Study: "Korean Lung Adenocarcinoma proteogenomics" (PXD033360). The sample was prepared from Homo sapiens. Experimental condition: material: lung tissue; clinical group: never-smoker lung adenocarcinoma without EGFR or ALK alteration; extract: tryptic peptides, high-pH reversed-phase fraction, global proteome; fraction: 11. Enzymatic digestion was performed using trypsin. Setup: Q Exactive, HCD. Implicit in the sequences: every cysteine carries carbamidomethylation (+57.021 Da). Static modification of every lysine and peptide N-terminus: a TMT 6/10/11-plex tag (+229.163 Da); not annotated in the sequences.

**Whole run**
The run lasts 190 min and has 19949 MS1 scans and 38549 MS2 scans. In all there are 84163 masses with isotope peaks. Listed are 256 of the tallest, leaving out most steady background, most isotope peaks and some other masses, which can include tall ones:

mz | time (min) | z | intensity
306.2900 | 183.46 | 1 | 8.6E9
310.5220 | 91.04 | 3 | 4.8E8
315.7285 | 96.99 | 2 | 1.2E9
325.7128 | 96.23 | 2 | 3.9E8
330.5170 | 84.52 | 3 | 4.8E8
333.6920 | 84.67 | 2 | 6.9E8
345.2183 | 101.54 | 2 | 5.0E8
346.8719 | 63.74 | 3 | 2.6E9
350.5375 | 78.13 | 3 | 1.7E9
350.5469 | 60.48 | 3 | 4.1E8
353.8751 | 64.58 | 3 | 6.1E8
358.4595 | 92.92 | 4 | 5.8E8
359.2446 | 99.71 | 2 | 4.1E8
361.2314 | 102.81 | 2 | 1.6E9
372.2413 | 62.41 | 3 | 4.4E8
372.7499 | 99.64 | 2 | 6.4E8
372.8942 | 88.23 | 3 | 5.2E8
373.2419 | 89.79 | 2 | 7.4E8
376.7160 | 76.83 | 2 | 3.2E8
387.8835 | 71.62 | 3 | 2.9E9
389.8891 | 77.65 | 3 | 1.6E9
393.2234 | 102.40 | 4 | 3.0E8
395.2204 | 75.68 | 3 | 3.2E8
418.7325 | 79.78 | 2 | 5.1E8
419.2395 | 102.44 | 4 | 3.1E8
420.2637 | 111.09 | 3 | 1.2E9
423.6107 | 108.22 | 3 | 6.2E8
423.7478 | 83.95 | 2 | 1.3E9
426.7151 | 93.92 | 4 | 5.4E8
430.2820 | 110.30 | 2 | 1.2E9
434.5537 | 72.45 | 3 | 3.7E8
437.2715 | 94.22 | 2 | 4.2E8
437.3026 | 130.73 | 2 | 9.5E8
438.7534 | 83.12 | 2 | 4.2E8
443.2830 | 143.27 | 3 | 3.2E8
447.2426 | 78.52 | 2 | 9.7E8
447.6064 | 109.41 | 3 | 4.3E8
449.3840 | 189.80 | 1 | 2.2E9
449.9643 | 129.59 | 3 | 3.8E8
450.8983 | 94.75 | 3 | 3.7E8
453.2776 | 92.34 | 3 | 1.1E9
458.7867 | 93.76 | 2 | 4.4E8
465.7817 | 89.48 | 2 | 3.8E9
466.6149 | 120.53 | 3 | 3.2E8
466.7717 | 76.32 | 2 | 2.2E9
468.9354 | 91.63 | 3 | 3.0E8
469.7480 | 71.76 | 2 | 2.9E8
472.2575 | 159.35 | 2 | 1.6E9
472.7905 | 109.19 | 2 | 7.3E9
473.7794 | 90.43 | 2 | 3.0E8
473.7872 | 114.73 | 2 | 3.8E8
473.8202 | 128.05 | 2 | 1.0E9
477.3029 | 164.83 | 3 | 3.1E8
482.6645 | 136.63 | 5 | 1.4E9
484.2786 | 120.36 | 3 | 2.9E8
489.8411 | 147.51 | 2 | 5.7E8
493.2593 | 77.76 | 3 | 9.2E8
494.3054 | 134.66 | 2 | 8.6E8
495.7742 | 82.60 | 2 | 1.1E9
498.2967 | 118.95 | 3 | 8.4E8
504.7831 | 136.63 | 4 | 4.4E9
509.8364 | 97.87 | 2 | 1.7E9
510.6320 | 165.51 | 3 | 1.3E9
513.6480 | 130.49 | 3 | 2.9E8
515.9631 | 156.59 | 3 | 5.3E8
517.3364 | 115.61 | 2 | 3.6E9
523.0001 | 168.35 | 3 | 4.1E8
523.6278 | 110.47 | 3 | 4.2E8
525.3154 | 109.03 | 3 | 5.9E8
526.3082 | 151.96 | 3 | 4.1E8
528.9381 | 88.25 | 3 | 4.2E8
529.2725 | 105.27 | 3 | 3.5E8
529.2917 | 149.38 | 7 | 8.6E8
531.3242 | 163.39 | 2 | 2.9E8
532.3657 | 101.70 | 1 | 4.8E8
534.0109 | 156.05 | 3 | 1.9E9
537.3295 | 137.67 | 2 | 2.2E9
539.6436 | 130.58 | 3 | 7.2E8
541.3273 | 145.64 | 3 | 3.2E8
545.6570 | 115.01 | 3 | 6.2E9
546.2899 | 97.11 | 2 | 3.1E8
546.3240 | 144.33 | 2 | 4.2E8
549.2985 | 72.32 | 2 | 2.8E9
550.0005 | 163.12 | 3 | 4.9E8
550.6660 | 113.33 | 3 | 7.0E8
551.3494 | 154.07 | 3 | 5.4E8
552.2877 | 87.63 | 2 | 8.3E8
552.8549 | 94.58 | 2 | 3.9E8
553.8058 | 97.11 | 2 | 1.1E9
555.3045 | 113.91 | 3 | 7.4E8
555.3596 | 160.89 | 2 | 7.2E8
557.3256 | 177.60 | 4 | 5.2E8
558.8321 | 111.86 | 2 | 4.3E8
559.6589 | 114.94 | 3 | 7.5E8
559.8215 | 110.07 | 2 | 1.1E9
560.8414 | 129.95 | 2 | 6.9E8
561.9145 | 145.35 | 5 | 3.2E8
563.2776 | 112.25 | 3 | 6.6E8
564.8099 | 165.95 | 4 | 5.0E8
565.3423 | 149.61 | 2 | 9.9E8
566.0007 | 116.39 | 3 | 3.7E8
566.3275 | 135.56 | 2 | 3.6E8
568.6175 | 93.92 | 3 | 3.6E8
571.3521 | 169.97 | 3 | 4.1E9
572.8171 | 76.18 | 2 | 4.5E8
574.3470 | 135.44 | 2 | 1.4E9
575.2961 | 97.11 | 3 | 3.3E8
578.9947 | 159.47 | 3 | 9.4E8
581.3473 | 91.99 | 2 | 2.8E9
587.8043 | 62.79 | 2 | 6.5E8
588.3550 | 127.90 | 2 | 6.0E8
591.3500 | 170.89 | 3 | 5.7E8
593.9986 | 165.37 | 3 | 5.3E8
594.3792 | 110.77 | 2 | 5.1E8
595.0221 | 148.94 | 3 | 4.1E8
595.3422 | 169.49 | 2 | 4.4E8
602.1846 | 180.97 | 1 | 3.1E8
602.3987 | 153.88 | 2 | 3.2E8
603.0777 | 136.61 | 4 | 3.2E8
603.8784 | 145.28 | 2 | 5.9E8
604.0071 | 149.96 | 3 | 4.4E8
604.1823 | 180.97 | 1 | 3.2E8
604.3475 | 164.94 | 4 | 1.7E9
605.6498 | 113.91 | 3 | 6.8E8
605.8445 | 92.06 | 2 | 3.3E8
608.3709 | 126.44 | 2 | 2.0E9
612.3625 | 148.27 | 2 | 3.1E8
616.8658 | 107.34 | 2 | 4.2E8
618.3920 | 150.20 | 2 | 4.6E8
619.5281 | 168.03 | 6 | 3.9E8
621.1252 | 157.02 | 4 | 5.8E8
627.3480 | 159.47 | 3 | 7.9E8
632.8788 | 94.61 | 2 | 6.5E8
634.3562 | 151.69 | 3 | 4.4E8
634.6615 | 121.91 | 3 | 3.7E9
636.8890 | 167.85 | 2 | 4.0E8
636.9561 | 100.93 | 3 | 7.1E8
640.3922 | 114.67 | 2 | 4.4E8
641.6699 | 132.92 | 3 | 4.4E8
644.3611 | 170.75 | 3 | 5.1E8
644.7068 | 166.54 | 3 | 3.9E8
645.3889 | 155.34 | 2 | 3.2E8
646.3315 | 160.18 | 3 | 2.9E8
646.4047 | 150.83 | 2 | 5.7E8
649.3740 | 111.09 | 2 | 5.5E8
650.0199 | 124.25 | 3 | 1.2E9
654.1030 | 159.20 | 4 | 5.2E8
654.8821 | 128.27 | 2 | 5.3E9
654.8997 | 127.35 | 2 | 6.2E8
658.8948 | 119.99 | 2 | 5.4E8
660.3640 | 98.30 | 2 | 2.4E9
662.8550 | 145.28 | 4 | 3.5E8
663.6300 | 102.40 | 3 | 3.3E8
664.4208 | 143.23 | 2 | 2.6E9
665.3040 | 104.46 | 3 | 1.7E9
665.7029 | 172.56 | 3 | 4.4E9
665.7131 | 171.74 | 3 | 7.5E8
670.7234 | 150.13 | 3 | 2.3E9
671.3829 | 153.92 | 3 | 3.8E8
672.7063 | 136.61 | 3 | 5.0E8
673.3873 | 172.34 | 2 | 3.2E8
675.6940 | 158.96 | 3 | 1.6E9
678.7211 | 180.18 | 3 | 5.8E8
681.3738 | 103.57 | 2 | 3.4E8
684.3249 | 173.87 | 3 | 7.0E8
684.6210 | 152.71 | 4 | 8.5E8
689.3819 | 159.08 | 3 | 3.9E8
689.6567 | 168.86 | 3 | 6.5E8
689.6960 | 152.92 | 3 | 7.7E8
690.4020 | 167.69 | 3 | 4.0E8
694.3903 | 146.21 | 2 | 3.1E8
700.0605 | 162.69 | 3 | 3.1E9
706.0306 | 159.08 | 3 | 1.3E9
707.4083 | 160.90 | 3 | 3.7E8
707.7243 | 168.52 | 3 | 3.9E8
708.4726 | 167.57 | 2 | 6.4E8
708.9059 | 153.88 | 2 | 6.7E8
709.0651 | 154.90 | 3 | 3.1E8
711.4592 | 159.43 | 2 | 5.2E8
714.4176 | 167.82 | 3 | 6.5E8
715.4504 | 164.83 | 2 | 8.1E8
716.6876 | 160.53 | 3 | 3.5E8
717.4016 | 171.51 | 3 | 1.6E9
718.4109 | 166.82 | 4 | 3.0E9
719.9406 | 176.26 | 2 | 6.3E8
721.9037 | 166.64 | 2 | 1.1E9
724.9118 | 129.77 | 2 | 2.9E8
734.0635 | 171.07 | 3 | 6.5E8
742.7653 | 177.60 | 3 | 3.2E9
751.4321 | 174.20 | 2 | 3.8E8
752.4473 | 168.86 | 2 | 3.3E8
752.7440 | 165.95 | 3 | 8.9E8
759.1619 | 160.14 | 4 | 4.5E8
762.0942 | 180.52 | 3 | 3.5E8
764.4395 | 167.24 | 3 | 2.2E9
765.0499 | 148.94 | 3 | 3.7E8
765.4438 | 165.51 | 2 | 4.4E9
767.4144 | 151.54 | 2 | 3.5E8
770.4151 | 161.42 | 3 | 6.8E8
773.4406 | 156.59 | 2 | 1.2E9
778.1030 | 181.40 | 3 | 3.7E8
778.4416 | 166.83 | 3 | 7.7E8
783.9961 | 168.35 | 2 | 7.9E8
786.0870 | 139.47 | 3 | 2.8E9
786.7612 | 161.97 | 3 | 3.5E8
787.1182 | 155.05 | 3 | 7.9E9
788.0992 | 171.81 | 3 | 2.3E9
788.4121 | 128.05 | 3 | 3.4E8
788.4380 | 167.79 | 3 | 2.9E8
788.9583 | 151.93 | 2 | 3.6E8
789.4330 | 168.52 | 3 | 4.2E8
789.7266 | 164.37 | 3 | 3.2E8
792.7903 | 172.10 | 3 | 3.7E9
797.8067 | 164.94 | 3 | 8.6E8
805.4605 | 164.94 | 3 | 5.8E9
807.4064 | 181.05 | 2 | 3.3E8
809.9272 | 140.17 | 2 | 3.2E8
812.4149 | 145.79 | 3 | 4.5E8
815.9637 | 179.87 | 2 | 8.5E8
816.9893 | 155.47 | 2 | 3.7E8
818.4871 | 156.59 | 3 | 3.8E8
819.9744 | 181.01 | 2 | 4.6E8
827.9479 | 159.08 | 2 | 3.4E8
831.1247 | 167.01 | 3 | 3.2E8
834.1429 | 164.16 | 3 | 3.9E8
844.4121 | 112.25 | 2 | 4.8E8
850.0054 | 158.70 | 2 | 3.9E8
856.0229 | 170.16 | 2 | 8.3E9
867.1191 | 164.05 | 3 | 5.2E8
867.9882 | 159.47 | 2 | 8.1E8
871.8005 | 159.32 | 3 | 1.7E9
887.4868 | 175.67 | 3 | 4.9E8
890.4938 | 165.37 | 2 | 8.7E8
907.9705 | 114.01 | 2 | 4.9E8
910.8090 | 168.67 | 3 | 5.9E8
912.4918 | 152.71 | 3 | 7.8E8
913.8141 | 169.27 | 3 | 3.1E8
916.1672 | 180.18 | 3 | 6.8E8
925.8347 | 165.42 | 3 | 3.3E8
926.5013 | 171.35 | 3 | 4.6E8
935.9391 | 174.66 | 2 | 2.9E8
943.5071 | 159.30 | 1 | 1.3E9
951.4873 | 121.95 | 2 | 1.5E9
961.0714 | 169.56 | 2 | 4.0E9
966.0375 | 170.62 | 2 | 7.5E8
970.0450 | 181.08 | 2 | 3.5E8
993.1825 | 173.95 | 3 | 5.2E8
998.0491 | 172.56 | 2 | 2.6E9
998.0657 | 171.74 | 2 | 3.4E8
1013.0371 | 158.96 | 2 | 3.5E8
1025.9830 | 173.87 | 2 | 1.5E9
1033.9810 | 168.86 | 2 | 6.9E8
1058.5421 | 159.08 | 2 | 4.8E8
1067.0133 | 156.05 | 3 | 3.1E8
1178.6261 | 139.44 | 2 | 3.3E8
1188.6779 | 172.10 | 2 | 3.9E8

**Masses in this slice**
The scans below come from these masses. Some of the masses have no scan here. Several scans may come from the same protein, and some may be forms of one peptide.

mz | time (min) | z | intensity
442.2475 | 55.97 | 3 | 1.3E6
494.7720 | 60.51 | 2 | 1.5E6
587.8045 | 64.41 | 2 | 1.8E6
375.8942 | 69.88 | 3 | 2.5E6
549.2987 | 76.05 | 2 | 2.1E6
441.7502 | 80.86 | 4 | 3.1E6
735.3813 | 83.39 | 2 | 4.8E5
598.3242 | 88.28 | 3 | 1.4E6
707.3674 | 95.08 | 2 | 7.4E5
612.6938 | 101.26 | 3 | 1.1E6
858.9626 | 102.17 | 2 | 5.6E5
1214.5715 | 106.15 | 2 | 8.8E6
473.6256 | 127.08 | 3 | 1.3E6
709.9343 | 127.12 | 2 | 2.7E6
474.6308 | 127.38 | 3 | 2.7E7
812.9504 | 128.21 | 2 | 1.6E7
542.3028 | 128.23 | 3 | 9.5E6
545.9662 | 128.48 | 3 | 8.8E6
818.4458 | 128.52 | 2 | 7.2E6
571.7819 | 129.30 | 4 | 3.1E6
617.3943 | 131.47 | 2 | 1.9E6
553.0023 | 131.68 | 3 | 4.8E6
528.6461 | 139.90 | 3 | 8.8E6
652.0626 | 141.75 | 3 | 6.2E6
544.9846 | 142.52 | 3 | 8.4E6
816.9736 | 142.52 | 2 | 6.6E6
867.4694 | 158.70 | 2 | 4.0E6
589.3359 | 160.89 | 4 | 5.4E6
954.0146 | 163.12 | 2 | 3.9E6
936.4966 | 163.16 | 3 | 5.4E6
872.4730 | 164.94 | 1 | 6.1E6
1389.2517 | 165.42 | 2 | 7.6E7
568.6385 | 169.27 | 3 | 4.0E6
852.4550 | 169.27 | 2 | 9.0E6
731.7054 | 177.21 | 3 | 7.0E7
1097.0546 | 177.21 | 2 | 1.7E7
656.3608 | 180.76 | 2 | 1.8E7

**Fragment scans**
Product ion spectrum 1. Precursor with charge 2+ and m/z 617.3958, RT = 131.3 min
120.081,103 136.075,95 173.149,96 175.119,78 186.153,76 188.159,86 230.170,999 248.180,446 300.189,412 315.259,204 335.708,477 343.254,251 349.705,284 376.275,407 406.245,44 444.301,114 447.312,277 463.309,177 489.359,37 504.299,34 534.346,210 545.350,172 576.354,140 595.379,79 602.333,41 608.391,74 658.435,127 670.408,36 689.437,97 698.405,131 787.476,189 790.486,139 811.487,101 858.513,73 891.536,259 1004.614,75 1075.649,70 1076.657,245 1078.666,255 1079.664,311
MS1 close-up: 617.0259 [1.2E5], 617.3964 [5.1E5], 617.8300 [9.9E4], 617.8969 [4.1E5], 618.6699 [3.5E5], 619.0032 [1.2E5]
ID: LTTLEAK
Probability correct: 0.50
Also possible: LTTIEAK (0.50)
Fragment assignments (top candidate): 230.170 intact tag; 376.275 y1; 447.312 y2; 891.536 y6; 343.254 b1; 315.259 a1; 787.476 b5; 545.350 b3; 576.354 y3; 790.486 y5; 658.435 b4; 444.301 b2; 689.437 y4; 608.391 precursor-H2O 2+; 858.513 b6

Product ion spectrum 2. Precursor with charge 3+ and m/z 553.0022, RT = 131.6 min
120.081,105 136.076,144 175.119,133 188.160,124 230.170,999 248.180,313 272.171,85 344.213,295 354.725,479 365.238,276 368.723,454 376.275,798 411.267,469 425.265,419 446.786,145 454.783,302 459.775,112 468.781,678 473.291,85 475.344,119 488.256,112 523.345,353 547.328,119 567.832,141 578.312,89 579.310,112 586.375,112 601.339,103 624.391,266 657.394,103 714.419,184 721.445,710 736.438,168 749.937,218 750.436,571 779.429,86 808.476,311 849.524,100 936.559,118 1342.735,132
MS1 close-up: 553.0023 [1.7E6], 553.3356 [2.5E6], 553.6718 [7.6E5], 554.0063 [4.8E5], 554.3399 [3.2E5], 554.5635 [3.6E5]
ID: VHNGVSLPTFK
Probability correct: 0.25
Also possible: VHNGVLSPTFK (0.15)
Fragment assignments (top candidate): 230.170 intact tag; 376.275 y1; 721.445 y4; 468.781 b7 2+; 368.723 b5 2+; 523.345 y2; 624.391 y3; 736.438 b5; 567.832 b9 2+; 547.328 precursor-NH3 3+; 936.559 b7; 459.775 b7-H2O 2+; 120.081 imm F

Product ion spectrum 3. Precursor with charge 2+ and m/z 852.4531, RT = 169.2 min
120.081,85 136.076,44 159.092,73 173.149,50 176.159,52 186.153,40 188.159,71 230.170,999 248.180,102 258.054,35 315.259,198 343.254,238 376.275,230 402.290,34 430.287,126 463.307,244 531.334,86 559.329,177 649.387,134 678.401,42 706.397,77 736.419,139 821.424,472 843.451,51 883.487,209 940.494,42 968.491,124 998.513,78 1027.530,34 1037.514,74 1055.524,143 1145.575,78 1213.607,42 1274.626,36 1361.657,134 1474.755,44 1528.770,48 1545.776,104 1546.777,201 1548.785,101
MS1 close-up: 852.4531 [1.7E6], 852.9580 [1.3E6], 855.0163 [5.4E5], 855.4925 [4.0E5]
ID: LSEFDFSWSK
Probability correct: 0.99
Fragment assignments: 230.170 intact tag; 821.424 b5; 463.307 y2; 343.254 b1; 376.275 y1; 883.487 y5; 315.259 a1; 559.329 b3; 1055.524 b7; 736.419 y4; 649.387 y3; 1361.657 y9; 430.287 b2; 968.491 b6; 531.334 a3; 120.081 imm F; 1145.575 y7; 998.513 y6; 706.397 b4; 1037.514 b7-H2O; 159.092 imm W; 843.451 precursor-H2O 2+; 678.401 a4; 940.494 a6; 1274.626 y8; 1027.530 a7; 402.290 a2

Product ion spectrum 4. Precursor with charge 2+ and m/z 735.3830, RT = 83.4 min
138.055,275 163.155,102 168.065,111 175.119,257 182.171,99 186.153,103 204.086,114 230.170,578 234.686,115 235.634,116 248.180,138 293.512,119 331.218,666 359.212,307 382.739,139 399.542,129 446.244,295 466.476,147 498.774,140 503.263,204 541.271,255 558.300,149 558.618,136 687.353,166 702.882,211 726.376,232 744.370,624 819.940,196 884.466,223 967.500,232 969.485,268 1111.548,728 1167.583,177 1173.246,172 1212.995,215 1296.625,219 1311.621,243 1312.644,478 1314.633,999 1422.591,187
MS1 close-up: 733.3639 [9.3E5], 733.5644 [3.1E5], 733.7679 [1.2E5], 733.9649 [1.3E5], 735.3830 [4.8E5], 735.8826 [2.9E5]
ID: ESGPSGPAGPTGAR
Probability correct: 0.99
Fragment assignments: 1111.548 y13; 331.218 a1; 744.370 b6; 230.170 intact tag; 359.212 b1; 446.244 b2; 969.485 b9; 175.119 y1; 541.271 y6-NH3; 967.500 y11; 503.263 b3; 1167.583 b11; 687.353 b5; 558.300 y6

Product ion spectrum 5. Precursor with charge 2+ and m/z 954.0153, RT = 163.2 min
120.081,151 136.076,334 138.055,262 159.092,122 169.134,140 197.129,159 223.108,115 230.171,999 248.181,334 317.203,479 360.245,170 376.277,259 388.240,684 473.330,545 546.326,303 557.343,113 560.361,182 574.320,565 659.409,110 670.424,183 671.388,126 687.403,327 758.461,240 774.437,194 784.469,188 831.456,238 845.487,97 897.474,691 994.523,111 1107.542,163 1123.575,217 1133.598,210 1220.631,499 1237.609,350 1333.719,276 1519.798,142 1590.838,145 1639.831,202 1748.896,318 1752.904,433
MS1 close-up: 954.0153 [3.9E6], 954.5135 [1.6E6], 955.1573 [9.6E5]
ID: SAWLSGYENPVVSRI
Probability correct: 0.99
Fragment assignments: 230.171 intact tag; 388.240 b2; 574.320 b3; 1220.631 y11; 317.203 b1; 1237.609 b9; 136.076 imm Y; 687.403 b4; 546.326 a3; 1333.719 y12; 831.456 b6; 1123.575 b8; 1133.598 y10; 774.437 b5; 784.469 y7; 670.424 y6; 360.245 a2; 197.129 int. PV; 1590.838 y14; 1519.798 y13; 169.134 int. PV-CO; 159.092 imm W; 994.523 b7; 659.409 a4

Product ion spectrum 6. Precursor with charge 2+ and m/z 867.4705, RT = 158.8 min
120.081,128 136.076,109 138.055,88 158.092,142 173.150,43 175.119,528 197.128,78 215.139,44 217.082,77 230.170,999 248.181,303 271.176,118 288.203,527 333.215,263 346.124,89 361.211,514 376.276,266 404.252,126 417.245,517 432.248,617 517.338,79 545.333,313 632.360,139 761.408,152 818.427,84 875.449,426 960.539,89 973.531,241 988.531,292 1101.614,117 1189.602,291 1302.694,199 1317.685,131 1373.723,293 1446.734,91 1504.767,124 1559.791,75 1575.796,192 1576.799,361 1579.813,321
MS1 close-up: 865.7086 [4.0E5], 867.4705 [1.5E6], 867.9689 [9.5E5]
ID: MAISEGGLLTDEIR
Probability correct: 0.99
Fragment assignments: 230.170 intact tag; 432.248 b2; 175.119 y1; 288.203 y2; 417.245 y3; 361.211 b1; 875.449 b7; 545.333 b3; 1373.723 y13; 988.531 b8; 1189.602 y11; 333.215 a1; 973.531 y9; 1302.694 y12; 761.408 b5; 158.092 y1-NH3; 632.360 b4; 1317.685 b11; 404.252 a2; 271.176 y2-NH3; 1101.614 b9; 1446.734 b12; 346.124 int. TDE; 960.539 a8; 818.427 b6; 517.338 a3; 197.128 int. LT-H2O; 217.082 int. SE; 215.139 int. LT

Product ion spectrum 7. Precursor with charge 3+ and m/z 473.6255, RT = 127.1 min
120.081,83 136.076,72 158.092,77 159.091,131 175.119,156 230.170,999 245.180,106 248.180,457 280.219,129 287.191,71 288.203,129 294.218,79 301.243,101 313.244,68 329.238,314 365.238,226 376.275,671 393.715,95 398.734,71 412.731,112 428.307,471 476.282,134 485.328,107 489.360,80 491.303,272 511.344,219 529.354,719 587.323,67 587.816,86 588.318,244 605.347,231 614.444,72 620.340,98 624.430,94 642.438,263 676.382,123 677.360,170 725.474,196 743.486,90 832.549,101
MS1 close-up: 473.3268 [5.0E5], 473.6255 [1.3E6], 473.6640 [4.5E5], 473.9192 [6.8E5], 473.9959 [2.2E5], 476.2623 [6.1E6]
ID: VVTLTANDK
Probability correct: 0.99
Fragment assignments: 230.170 intact tag; 529.354 b3; 376.275 y1; 428.307 b2; 329.238 b1; 491.303 y2; 642.438 b4; 588.318 y3-NH3; 605.347 y3; 511.344 b3-H2O; 725.474 b5-H2O; 676.382 y4; 301.243 a1; 624.430 b4-H2O; 743.486 b5; 614.444 a4

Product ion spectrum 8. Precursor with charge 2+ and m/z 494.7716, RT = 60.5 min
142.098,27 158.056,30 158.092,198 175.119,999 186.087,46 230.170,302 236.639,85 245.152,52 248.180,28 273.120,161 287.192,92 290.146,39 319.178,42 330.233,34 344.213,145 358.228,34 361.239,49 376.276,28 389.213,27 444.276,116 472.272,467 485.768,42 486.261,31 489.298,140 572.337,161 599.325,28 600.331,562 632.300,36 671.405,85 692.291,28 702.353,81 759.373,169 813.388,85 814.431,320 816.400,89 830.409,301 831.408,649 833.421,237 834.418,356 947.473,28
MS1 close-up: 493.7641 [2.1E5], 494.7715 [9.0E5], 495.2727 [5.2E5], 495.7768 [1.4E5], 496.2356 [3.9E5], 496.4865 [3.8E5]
ID: GGQQVDR
Probability correct: 0.99
Fragment assignments: 175.119 y1; 600.331 b4; 472.272 b3; 814.431 b6; 230.170 intact tag; 158.092 y1-NH3; 273.120 y2-NH3; 572.337 a4; 344.213 b2; 444.276 a3; 287.192 b1; 702.353 y6; 186.087 int. GQ; 485.768 precursor-H2O 2+; 290.146 y2; 486.261 precursor-NH3 2+; 389.213 y3

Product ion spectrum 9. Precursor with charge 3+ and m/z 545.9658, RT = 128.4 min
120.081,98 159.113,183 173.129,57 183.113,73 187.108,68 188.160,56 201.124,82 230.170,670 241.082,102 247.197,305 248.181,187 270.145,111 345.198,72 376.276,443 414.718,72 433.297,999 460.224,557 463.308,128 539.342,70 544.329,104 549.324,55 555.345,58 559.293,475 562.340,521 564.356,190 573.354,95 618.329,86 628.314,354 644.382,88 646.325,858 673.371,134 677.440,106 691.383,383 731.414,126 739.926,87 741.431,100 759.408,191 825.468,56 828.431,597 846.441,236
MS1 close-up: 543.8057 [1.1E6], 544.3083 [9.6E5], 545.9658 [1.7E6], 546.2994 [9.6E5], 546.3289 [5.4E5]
ID: DDVSISVEEGK
Probability correct: 0.99
Fragment assignments: 433.297 y2; 646.325 b4; 230.170 intact tag; 828.431 b6-H2O; 460.224 b2; 562.340 y3; 559.293 b3; 376.276 y1; 691.383 y4; 628.314 b4-H2O; 846.441 b6; 759.408 b5; 159.113 int. VS-CO; 673.371 y4-H2O; 731.414 a5; 544.329 y3-H2O; 618.329 a4; 201.124 int. SI; 183.113 int. SI-H2O; 345.198 b1; 187.108 int. VS; 173.129 int. SI-CO

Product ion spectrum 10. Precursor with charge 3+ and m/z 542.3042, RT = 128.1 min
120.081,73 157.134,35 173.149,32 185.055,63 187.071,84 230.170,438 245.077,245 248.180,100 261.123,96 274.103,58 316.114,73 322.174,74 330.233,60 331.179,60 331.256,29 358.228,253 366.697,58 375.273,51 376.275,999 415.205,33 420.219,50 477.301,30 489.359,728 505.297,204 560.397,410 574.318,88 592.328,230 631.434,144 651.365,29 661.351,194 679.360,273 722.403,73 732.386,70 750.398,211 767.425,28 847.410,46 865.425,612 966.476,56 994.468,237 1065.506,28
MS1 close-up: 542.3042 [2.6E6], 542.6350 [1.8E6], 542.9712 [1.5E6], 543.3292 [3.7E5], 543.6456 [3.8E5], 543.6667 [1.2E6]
ID: QFSSADEAALK
Probability correct: 0.99
Fragment assignments: 376.275 y1; 489.359 y2; 865.425 b6; 230.170 intact tag; 560.397 y3; 679.360 b4; 358.228 b1; 245.077 int. DE; 994.468 b7; 592.328 b3; 750.398 b5; 505.297 b2; 661.351 b4-H2O; 631.434 y4; 574.318 b3-H2O; 187.071 int. AD; 120.081 imm F; 722.403 a5; 316.114 int. ADE; 732.386 b5-H2O; 330.233 a1; 274.103 int. SAD; 966.476 a7; 847.410 b6-H2O; 477.301 a2; 651.365 a4; 1065.506 b8

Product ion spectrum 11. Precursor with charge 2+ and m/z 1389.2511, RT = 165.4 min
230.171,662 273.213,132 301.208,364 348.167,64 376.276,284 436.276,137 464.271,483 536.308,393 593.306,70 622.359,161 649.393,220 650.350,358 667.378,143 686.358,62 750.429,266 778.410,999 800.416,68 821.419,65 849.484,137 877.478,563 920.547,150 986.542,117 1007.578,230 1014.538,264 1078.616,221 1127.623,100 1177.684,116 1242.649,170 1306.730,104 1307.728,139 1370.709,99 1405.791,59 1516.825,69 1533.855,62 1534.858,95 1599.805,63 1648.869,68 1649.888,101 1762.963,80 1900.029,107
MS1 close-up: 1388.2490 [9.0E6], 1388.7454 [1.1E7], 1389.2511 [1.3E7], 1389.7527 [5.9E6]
ID: AYWQVHLDQVEVASGLTLCK via the M+2 peak
Probability correct: 0.98
Fragment assignments: 778.410 b4; 230.171 intact tag; 877.478 b5; 464.271 b2; 536.308 y2; 301.208 b1; 650.350 b3; 376.276 y1; 1014.538 b6; 1007.578 y7; 1078.616 y8; 649.393 y3; 1242.649 b8; 622.359 a3; 920.547 y6; 1307.728 y10 13C; 436.276 a2; 849.484 a5; 273.213 a1; 986.542 a6; 1177.684 y9; 1306.730 y10; 1127.623 b7; 1370.709 b9; 1534.858 y12 13C; 1516.825 y12-NH3; 1648.869 y13; 1533.855 y12; 1405.791 y11

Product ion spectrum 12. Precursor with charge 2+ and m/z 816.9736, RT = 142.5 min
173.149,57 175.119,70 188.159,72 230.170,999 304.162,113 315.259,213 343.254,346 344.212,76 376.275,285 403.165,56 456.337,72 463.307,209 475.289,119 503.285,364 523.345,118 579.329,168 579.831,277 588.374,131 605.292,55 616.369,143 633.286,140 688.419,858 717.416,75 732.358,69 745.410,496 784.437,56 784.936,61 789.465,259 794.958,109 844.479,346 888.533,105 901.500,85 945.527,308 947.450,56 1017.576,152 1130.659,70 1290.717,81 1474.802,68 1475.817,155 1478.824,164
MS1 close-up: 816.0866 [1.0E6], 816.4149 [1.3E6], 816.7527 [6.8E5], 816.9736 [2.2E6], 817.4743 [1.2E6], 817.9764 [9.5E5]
ID: LCIEVTPQSK
Probability correct: 0.99
Fragment assignments: 230.170 intact tag; 688.419 y4; 745.410 b4; 503.285 b2; 343.254 b1; 844.479 b5; 945.527 b6; 376.275 y1; 789.465 y5; 315.259 a1; 463.307 y2; 1017.576 y7; 616.369 b3; 588.374 a3; 475.289 a2; 888.533 y6; 717.416 a4; 1130.659 y8; 403.165 int. CIE

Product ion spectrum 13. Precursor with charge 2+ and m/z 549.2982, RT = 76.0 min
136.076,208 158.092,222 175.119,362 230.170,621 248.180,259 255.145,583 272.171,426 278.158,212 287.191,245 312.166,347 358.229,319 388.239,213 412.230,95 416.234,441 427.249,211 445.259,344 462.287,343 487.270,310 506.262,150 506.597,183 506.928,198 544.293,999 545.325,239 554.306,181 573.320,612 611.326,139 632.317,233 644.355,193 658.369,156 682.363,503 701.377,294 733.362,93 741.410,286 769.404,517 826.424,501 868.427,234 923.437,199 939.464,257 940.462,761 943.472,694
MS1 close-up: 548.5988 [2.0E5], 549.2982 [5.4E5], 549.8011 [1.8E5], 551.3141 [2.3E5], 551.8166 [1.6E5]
ID: GEAGPQGPR
Probability correct: 0.99
Fragment assignments: 544.293 b4; 230.170 intact tag; 255.145 y2-NH3; 769.404 b6; 682.363 y7; 826.424 b7; 416.234 b2; 272.171 y2; 175.119 y1; 312.166 y3-NH3; 487.270 b3; 741.410 a6; 287.191 b1; 158.092 y1-NH3; 388.239 a2; 554.306 y5; 611.326 y6

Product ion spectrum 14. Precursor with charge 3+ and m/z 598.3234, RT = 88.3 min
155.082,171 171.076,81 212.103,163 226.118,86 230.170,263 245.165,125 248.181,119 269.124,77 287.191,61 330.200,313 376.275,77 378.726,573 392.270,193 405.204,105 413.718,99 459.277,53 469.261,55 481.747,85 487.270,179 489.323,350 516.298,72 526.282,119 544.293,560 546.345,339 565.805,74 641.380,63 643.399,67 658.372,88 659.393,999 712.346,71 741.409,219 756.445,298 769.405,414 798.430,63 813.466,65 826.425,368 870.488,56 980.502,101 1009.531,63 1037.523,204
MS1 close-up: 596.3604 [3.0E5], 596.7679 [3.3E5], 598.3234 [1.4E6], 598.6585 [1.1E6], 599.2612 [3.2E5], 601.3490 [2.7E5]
ID: GP[Oxidation]SGPQGPGGPP[Oxidation]GP[Oxidation]K
Probability correct: 0.75
Fragment assignments: 659.393 y4; 378.726 y5 2+; 544.293 b4; 769.405 b6; 826.425 b7; 489.323 y2; 546.345 y3; 330.200 y4 2+; 756.445 y5; 230.170 intact tag; 741.409 a6; 1037.523 b10; 487.270 b3; 155.082 int. GP; 212.103 int. GPG; 245.165 y2 2+; 526.282 b4-H2O; 980.502 b9; 226.118 int. PQ; 171.076 int. P[Oxidation]G; 376.275 y1; 269.124 int. GPGG; 516.298 a4; 813.466 y6; 798.430 a7; 641.380 y4-H2O; 1009.531 a10; 287.191 b1; 870.488 y7; 469.261 b3-H2O; 459.277 a3

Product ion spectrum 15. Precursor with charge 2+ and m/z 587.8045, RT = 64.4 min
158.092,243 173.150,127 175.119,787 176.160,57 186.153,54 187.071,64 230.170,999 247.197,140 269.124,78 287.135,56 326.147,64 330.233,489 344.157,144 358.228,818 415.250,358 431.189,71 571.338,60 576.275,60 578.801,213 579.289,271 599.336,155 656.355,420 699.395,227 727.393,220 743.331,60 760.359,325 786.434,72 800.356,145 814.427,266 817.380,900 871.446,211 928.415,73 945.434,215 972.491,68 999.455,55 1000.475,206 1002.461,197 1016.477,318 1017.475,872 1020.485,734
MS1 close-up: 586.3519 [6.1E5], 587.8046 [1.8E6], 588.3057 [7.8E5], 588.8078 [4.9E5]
ID: QGPSGASGER
Probability correct: 0.99
Fragment assignments: 230.170 intact tag; 817.380 y9; 358.228 b1; 175.119 y1; 330.233 a1; 656.355 b5; 415.250 b2; 760.359 y8; 579.289 precursor-NH3 2+; 814.427 b7; 158.092 y1-NH3; 699.395 a6; 727.393 b6; 578.801 precursor-H2O 2+; 871.446 b8; 599.336 b4; 800.356 y9-NH3; 344.157 y3-NH3; 786.434 a7; 431.189 y4-NH3; 187.071 int. GE; 576.275 y6; 571.338 a4; 743.331 y8-NH3; 287.135 y2-NH3

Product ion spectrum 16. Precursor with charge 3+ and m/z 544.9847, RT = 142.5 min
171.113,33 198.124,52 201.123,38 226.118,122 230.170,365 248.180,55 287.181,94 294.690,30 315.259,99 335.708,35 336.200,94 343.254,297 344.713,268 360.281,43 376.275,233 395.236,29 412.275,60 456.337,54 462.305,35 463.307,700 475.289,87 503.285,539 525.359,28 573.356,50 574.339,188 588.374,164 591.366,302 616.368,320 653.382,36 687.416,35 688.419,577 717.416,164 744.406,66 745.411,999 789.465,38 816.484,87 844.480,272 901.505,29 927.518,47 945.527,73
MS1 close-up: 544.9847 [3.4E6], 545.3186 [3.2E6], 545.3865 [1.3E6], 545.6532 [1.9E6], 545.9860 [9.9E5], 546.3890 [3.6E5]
The same neutral mass as scan 12, at another charge and at about the same time. Recurring here: that scan's b3, b4, b5, b6, y1, y2, y4 and y5.
ID: LCIEVTPQSK
Probability correct: 0.99
Fragment assignments: 745.411 b4; 463.307 y2; 688.419 y4; 503.285 b2; 230.170 intact tag; 616.368 b3; 591.366 y3; 343.254 b1; 844.480 b5; 344.713 y4 2+; 376.275 y1; 574.339 y3-NH3; 717.416 a4; 588.374 a3; 226.118 int. PQ; 315.259 a1; 336.200 y4-NH3 2+; 287.181 y3-H2O 2+; 475.289 a2; 816.484 a5; 945.527 b6; 198.124 int. PQ-CO; 573.356 y3-H2O; 927.518 b6-H2O; 201.123 int. VT; 789.465 y5; 335.708 y4-H2O 2+; 395.236 y5 2+

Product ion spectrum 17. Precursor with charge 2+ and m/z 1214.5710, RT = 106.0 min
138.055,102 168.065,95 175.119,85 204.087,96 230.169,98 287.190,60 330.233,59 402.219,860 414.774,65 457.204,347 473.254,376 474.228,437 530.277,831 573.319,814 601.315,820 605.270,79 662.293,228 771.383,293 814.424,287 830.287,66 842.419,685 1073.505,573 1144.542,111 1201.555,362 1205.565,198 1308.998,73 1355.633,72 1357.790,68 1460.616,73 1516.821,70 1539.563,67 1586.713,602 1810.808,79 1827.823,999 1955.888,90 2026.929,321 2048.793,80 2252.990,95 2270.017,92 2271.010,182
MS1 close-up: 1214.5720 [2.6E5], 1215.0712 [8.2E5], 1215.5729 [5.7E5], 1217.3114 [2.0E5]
ID: GDAGAP[Oxidation]GAP[Oxidation]GSQGAP[Oxidation]GLQGMP[Oxidation]GER
Probability correct: 0.75
Fragment assignments: 1827.823 y19; 402.219 b2; 530.277 b4; 601.315 b5; 573.319 a5; 842.419 b8; 1586.713 y16; 1073.505 y10; 474.228 y4; 473.254 b3; 1201.555 y12; 457.204 y4-NH3; 2026.929 y22; 771.383 b7; 814.424 a8; 662.293 y6; 1205.565 precursor-H2O 2+; 1144.542 y11; 230.169 intact tag; 1955.888 y21; 175.119 y1; 1810.808 y19-NH3; 605.270 y5; 1355.633 b14; 287.190 b1

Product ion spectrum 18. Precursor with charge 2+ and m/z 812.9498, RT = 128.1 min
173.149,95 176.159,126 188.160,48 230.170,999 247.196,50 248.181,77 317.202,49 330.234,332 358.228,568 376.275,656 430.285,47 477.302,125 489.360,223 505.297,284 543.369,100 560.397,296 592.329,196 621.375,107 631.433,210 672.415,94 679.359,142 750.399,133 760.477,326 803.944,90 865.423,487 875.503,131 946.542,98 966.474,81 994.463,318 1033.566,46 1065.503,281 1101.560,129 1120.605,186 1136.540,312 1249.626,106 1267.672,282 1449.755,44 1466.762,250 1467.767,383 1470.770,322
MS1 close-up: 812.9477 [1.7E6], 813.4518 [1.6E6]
The same neutral mass as scan 10, in a different charge state and at about the same time. Recurring here: scan 10's b5, b6, b7, b8, y1, y2, y3 and y4.
ID: QFSSADEAALK
Probability correct: 0.99
Fragment assignments: 230.170 intact tag; 376.275 y1; 358.228 b1; 865.423 b6; 330.234 a1; 760.477 y5; 994.463 b7; 1136.540 b9; 560.397 y3; 505.297 b2; 1267.672 y10; 1065.503 b8; 489.360 y2; 631.433 y4; 592.329 b3; 1120.605 y9; 679.359 b4; 750.399 b5; 875.503 y6; 477.302 a2; 1249.626 b10; 543.369 y3-NH3; 946.542 y7; 803.944 precursor-H2O 2+; 966.474 a7; 1033.566 y8

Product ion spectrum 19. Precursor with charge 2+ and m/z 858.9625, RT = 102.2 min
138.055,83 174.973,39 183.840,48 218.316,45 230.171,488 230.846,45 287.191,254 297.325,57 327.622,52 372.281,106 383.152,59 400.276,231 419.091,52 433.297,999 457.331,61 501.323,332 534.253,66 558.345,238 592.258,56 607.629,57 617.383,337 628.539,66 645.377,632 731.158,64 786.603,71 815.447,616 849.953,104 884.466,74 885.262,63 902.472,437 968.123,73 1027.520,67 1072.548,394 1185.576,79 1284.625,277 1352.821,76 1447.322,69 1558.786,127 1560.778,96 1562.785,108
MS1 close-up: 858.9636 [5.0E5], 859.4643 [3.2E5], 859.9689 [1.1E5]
ID: unidentified

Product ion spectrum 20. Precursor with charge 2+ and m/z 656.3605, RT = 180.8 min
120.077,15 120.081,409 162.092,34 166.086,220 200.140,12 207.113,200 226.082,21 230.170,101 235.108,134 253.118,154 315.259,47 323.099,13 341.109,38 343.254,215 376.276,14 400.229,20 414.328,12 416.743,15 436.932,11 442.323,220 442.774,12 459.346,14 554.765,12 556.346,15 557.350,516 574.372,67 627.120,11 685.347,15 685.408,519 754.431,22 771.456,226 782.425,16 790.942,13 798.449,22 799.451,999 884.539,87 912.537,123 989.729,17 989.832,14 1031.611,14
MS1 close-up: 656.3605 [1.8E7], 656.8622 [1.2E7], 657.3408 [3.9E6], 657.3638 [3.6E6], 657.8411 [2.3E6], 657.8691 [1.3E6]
ID: LVDQNIFSF
Probability correct: 0.99
Fragment assignments: 799.451 b5; 685.408 b4; 557.350 b3; 120.081 imm F; 771.456 a5; 166.086 y1; 442.323 b2; 343.254 b1; 253.118 y2; 235.108 y2-H2O; 912.537 b6; 230.170 intact tag; 884.539 a6; 315.259 a1; 782.425 b5-NH3; 414.328 a2

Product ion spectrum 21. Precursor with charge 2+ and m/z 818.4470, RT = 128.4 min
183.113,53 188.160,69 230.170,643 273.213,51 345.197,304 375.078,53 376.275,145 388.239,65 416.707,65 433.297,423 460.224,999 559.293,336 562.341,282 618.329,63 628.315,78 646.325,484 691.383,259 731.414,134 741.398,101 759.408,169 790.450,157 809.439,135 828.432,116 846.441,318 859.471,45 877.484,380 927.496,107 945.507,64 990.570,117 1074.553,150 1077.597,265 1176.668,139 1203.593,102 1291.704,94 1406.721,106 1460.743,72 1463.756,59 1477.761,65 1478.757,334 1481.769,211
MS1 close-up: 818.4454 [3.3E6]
Same neutral mass as scan 9, in a different charge state and at about the same time. Shared peaks include that scan's b3, b4, b5, b6, y1, y2, y3 and y4.
ID: DDVSISVEEGK
Probability correct: 0.99
Fragment assignments: 460.224 b2; 230.170 intact tag; 646.325 b4; 433.297 y2; 877.484 y6; 559.293 b3; 846.441 b6; 345.197 b1; 562.341 y3; 1077.597 y8; 691.383 y4; 759.408 b5; 790.450 y5; 1074.553 b8; 376.275 y1; 1176.668 y9; 809.439 precursor-H2O 2+; 731.414 a5; 990.570 y7; 828.432 b6-H2O; 927.496 b7-H2O; 1203.593 b9; 741.398 b5-H2O; 1291.704 y10; 628.315 b4-H2O; 945.507 b7; 618.329 a4; 859.471 y6-H2O

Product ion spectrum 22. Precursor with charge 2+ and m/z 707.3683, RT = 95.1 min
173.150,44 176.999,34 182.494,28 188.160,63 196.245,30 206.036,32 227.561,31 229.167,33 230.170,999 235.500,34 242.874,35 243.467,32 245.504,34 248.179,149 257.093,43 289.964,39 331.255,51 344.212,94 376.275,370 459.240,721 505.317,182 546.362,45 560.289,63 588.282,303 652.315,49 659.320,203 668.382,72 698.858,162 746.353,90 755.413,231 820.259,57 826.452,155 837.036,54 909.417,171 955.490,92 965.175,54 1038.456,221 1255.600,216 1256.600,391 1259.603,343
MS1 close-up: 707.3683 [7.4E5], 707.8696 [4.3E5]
ID: NDEASYEK
Probability correct: 0.99
Fragment assignments: 230.170 intact tag; 459.240 b2; 376.275 y1; 588.282 b3; 755.413 y4; 1038.456 b7; 659.320 b4; 505.317 y2; 909.417 b6; 698.858 precursor-NH3 2+; 826.452 y5; 344.212 b1; 955.490 y6; 746.353 b5; 668.382 y3; 560.289 a3

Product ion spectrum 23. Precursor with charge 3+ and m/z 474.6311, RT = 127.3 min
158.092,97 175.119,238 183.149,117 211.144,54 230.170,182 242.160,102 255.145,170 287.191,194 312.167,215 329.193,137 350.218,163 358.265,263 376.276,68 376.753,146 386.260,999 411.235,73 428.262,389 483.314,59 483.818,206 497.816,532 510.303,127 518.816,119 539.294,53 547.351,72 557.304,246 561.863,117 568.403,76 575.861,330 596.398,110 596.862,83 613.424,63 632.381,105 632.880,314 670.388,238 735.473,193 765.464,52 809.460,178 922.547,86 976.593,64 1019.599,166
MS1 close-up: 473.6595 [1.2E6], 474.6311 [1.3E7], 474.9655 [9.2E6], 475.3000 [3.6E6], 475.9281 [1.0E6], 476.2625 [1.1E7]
ID: GVPIRLEVGPR
Probability correct: 0.99
Fragment assignments: 386.260 b2; 497.816 b7 2+; 428.262 y4; 575.861 b9 2+; 358.265 a2; 557.304 y5; 175.119 y1; 670.388 y6; 312.167 y3-NH3; 287.191 b1; 735.473 b5-NH3; 230.170 intact tag; 809.460 y7-NH3; 255.145 y2-NH3; 1019.599 y9-NH3; 376.753 b5 2+; 329.193 y3; 510.303 y9-NH3 2+; 518.816 y9 2+; 183.149 int. PI-CO; 596.398 b4; 158.092 y1-NH3; 922.547 y8-NH3; 568.403 a4; 411.235 y4-NH3; 547.351 b8 2+; 483.314 b3; 211.144 int. PI; 539.294 y5-H2O

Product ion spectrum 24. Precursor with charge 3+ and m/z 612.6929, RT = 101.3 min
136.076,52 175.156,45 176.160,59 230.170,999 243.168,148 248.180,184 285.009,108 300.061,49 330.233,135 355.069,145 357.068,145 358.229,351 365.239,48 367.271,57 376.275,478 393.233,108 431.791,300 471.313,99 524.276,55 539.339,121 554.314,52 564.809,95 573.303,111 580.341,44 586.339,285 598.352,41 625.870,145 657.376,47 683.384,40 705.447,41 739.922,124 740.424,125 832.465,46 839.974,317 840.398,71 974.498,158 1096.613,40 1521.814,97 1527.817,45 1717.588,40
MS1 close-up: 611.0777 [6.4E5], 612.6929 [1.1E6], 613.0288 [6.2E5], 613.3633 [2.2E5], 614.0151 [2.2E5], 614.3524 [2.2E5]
ID: QLDATTDEKK
Probability correct: 0.99
Fragment assignments: 230.170 intact tag; 376.275 y1; 358.229 b1; 431.791 y3 2+; 586.339 b3; 974.498 b7; 625.870 y7 2+; 330.233 a1; 740.424 y9 2+ 13C; 739.922 y9 2+; 471.313 b2; 367.271 y2 2+; 657.376 b4; 683.384 y8 2+

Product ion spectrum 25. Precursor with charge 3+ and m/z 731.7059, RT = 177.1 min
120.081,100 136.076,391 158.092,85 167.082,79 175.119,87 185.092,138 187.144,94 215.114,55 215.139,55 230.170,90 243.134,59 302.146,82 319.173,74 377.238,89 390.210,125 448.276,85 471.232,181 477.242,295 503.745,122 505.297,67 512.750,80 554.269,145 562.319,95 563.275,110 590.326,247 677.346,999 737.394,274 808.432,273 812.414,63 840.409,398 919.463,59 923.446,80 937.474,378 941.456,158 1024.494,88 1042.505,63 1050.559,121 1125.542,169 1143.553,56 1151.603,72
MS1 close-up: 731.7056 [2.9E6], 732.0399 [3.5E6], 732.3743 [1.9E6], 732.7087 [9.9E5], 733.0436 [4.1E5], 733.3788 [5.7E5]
ID: FAGGDYTTTIEAFISASGR
Probability correct: 0.99
Fragment assignments: 677.346 b5; 840.409 b6; 136.076 imm Y; 937.474 y9; 477.242 y5; 737.394 y7; 808.432 y8; 590.326 y6; 1125.542 b9-H2O; 941.456 b7; 390.210 y4; 1050.559 y10; 120.081 imm F; 562.319 b4; 187.144 int. TI-CO; 230.170 intact tag; 377.238 b1; 1024.494 b8-H2O; 175.119 y1; 448.276 b2; 158.092 y1-NH3; 302.146 y3-NH3; 923.446 b7-H2O; 319.173 y3; 1151.603 y11; 505.297 b3; 1042.505 b8; 812.414 a6; 919.463 y9-H2O; 243.134 int. IE; 1143.553 b9; 215.139 int. TI; 215.114 y2-NH3

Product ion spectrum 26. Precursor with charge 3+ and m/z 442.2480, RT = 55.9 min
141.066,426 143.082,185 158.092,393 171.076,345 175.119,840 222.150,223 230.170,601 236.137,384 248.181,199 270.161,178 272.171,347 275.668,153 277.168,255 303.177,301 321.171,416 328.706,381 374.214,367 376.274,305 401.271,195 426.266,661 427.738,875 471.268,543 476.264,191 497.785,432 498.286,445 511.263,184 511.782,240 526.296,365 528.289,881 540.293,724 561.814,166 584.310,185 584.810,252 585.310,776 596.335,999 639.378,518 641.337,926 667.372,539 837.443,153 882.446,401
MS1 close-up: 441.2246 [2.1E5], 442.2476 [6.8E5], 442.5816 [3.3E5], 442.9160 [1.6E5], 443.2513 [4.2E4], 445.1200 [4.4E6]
ID: GRP[Oxidation]GAP[Oxidation]GPAGAR
Probability correct: 0.75
Fragment assignments: 596.335 b4-NH3; 641.337 y7; 528.289 y6; 427.738 b7 2+; 175.119 y1; 540.293 b10 2+; 426.266 b2-NH3; 230.170 intact tag; 471.268 y5; 667.372 b5-NH3; 321.171 y7 2+; 882.446 y10; 158.092 y1-NH3; 236.137 y5 2+; 374.214 y4; 171.076 int. P[Oxidation]G; 303.177 y3; 511.782 b9 2+; 222.150 b2 2+; 476.264 b8 2+; 143.082 int. P[Oxidation]G-CO; 511.263 y6-NH3; 270.161 b3-NH3 2+; 837.443 b7-NH3

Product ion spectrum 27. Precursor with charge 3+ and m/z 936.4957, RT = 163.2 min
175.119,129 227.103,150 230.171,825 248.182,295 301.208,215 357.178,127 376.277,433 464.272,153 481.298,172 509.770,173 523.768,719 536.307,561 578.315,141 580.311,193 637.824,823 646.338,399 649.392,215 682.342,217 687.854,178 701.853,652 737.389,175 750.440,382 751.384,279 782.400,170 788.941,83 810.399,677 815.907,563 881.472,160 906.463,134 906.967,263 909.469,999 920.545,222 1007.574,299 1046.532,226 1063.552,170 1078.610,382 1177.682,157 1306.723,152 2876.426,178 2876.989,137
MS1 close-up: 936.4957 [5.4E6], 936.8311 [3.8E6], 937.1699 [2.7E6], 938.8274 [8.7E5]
ID: AYW[Dioxidation]QVHLDQVEVASGLTLCK
Probability correct: 0.90
Fragment assignments: 909.469 b5; 230.171 intact tag; 637.824 b8 2+; 523.768 b6 2+; 810.399 b4; 701.853 b9 2+; 815.907 b11 2+; 536.307 y2; 376.277 y1; 750.440 y4; 1078.610 y8; 1007.574 y7; 751.384 b10 2+; 1046.532 b6; 920.545 y6; 682.342 b3; 301.208 b1; 649.392 y3; 580.311 b7 2+; 782.400 a4; 881.472 a5; 1177.682 y9; 464.272 b2; 1306.723 y10; 357.178 int. LDQ

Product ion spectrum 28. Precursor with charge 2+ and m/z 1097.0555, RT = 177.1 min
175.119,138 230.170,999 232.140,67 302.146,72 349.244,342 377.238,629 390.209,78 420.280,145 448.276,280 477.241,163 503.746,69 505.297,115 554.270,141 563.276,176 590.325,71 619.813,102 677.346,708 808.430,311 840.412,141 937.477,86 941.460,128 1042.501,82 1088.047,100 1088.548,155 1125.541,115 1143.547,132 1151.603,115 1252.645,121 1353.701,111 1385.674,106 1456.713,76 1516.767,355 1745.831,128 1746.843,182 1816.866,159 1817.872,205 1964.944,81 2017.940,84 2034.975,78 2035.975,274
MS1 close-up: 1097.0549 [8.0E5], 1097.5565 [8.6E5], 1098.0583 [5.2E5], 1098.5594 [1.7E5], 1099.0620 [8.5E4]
Same neutral mass as scan 25, at another charge and at about the same time. The peaks in common include scan 25's b9, y1, y4, y5, y6, y8, y9 and y11.
ID: FAGGDYTTTIEAFISASGR
Probability correct: 0.99
Fragment assignments: 230.170 intact tag; 677.346 b5; 377.238 b1; 1516.767 y14; 349.244 a1; 808.430 y8; 448.276 b2; 1817.872 y18 13C; 1746.843 y17 13C; 477.241 y5; 1816.866 y18; 1088.548 precursor-NH3 2+; 420.280 a2; 840.412 b6; 175.119 y1; 1143.547 b9; 941.460 b7; 1745.831 y17; 1252.645 y12; 505.297 b3; 1151.603 y11; 1125.541 b9-H2O; 1353.701 y13; 1385.674 b11; 1088.047 precursor-H2O 2+; 937.477 y9; 1042.501 b8; 390.209 y4; 1456.713 b12; 302.146 y3-NH3; 590.325 y6; 232.140 y2

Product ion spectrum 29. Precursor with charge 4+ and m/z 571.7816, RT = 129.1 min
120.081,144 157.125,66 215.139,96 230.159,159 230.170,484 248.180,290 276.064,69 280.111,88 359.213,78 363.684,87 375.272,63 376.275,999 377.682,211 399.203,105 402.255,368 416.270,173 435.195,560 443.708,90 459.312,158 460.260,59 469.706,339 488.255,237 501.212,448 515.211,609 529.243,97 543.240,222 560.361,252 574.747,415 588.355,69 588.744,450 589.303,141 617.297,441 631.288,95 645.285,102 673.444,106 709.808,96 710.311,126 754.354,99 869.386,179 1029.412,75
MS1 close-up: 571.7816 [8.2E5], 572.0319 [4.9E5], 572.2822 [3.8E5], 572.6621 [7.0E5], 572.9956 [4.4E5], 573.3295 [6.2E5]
ID: EEEHDCFLEEIM[Oxidation]TK
Probability correct: 0.90
Fragment assignments: 376.275 y1; 515.211 b6 2+; 435.195 b5 2+; 230.170 intact tag; 588.744 b7 2+; 617.297 b3; 560.361 y3-CH4SO; 488.255 b2; 377.682 b4 2+; 869.386 b5; 230.159 y2-H2O 2+; 459.312 y2-H2O; 120.081 imm F; 589.303 a3; 710.311 b9 2+ 13C; 673.444 y4-CH4SO; 645.285 b8 2+; 754.354 b4; 709.808 b9 2+; 359.213 b1; 1029.412 b6; 276.064 int. DC; 460.260 a2

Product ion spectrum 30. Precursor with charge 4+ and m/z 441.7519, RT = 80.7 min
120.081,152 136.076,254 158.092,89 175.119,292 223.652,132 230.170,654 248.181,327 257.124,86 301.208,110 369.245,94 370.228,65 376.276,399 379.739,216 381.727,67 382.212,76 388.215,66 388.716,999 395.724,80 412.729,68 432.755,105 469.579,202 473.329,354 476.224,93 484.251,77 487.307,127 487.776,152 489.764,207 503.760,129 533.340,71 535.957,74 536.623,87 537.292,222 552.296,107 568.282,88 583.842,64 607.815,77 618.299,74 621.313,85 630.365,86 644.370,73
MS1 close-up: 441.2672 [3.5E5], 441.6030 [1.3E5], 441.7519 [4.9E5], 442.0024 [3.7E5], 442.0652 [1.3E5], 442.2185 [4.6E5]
ID: RFQESEERPK
Probability correct: 0.99
Fragment assignments: 230.170 intact tag; 376.276 y1; 473.329 y2; 379.739 y4 2+; 487.776 y6 2+; 120.081 imm F; 503.760 b6 2+; 552.296 y7 2+; 568.282 b7 2+; 395.724 b4 2+; 607.815 y8-NH3 2+; 644.370 b3-NH3; 533.340 b2

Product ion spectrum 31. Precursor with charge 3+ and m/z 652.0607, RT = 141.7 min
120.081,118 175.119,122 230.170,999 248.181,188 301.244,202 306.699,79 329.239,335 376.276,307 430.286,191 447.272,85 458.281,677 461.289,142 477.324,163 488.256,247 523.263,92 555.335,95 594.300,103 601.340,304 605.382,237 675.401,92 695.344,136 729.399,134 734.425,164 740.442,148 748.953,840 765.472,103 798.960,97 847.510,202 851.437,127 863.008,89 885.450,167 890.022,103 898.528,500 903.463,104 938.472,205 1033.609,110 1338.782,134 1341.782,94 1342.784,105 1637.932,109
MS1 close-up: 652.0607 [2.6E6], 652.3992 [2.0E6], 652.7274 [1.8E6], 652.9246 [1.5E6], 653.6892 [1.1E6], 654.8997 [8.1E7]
ID: VEPPLRSVLEQTK
Probability correct: 0.99
Fragment assignments: 230.170 intact tag; 748.953 y11 2+; 458.281 b2; 329.239 b1; 376.276 y1; 605.382 y3; 301.244 a1; 847.510 y5; 430.286 a2; 734.425 y4; 477.324 y2; 740.442 y11-NH3 2+; 461.289 b6 2+; 1033.609 y7; 765.472 b5; 555.335 b3; 675.401 b10 2+

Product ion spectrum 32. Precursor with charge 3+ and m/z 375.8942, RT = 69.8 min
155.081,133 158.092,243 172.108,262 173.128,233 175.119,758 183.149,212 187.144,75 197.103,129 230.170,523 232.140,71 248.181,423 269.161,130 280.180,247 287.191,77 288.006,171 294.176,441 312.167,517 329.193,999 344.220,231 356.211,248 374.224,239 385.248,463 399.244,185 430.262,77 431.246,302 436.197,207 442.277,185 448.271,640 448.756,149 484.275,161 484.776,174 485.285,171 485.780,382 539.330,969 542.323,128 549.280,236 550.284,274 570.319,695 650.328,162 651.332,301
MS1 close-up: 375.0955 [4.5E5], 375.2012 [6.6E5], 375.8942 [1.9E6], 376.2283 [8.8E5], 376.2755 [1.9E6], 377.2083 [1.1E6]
ID: GSGRPLPGR
Probability correct: 0.99
Fragment assignments: 329.193 y3; 539.330 y5; 175.119 y1; 570.319 b4-NH3; 230.170 intact tag; 312.167 y3-NH3; 294.176 b4 2+; 431.246 b3; 356.211 b2-H2O; 158.092 y1-NH3; 374.224 b2; 442.277 y4; 399.244 b6 2+; 155.081 int. PG; 287.191 b1; 232.140 y2

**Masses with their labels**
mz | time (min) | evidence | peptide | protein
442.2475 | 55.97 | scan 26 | GRP[Oxidation]GAP[Oxidation]GPAGAR (uncertain) | COL1A1, if the peptide is right
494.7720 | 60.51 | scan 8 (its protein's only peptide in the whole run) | GGQQVDR | SSH3 (rests on one peptide)
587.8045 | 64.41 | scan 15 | QGPSGASGER | COL1A1
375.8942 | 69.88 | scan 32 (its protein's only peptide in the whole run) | GSGRPLPGR | NOP9 (rests on one peptide)
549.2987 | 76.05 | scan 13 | GEAGPQGPR | COL1A1
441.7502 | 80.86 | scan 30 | RFQESEERPK | HSPA4
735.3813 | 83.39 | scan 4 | ESGPSGPAGPTGAR | COL1A1
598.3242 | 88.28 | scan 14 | GP[Oxidation]SGPQGPGGPP[Oxidation]GP[Oxidation]K (uncertain) | COL1A1, if the peptide is right
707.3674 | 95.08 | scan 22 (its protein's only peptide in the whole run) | NDEASYEK | EPC1 (or a close relative) (rests on one peptide)
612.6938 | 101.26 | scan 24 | QLDATTDEKK | GCC2
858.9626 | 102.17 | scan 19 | not assigned | -
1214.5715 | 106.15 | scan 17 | GDAGAP[Oxidation]GAP[Oxidation]GSQGAP[Oxidation]GLQGMP[Oxidation]GER (uncertain) | COL1A1, if the peptide is right
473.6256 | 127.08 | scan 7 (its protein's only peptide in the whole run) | VVTLTANDK | TM7SF3 (rests on one peptide)
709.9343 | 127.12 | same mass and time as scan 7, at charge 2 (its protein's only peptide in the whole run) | VVTLTANDK | TM7SF3 (rests on one peptide)
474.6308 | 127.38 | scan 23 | GVPIRLEVGPR | EPRS1
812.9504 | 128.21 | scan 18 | QFSSADEAALK | MCCC2
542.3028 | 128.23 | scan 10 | QFSSADEAALK | MCCC2
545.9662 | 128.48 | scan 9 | DDVSISVEEGK | EPRS1
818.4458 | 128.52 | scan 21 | DDVSISVEEGK | EPRS1
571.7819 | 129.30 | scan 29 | EEEHDCFLEEIM[Oxidation]TK | IMPDH2
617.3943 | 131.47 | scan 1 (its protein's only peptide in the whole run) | LTTLEAK (I or L uncertain) | COL26A1 (or a close relative) (rests on one peptide)
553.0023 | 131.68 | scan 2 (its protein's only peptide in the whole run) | VHNGVSLPTFK (only a guess) | KIAA1549L, if the peptide is right (rests on one peptide)
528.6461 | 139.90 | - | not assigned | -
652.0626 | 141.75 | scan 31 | VEPPLRSVLEQTK | HSPA4
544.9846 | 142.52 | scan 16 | LCIEVTPQSK | ABCE1
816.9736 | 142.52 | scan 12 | LCIEVTPQSK | ABCE1
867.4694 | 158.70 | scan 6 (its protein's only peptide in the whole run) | MAISEGGLLTDEIR | TBC1D20 (rests on one peptide)
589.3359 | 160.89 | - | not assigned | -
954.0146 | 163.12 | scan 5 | SAWLSGYENPVVSRI | P4HA1
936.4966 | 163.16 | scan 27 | AYW[Dioxidation]QVHLDQVEVASGLTLCK | CTSD
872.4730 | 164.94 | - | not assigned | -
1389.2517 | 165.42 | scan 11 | AYWQVHLDQVEVASGLTLCK via the M+2 peak | CTSD
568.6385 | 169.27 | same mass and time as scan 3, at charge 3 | LSEFDFSWSK | DDX18
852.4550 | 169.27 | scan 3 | LSEFDFSWSK | DDX18
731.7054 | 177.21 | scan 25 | FAGGDYTTTIEAFISASGR | EPRS1
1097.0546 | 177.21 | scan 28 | FAGGDYTTTIEAFISASGR | EPRS1
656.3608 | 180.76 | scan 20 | LVDQNIFSF | CTSD

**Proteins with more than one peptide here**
- Scans 4, 13 and 15: 3 peptides of Collagen alpha-1(I) chain (COL1A1, P02452). These scans cover residues 353-361, 783-796 and 985-994 of its 1464 residues. Scans 14, 17 and 26 may belong here too.
- Scans 9, 21, 23, 25 and 28: 3 peptides of Bifunctional glutamate/proline--tRNA ligase (EPRS1, P07814). These scans cover residues 26-36, 1216-1234 and 1362-1372 of its 1512 residues.
- Scans 11, 20 and 27: 2 peptides of Cathepsin D (CTSD, P07339). These scans cover residues 223-231 and 268-287 of its 412 residues.
- Scans 30 and 31: 2 peptides of Heat shock 70 kDa protein 4 (HSPA4, P34932). These scans cover residues 317-329 and 688-697 of its 840 residues.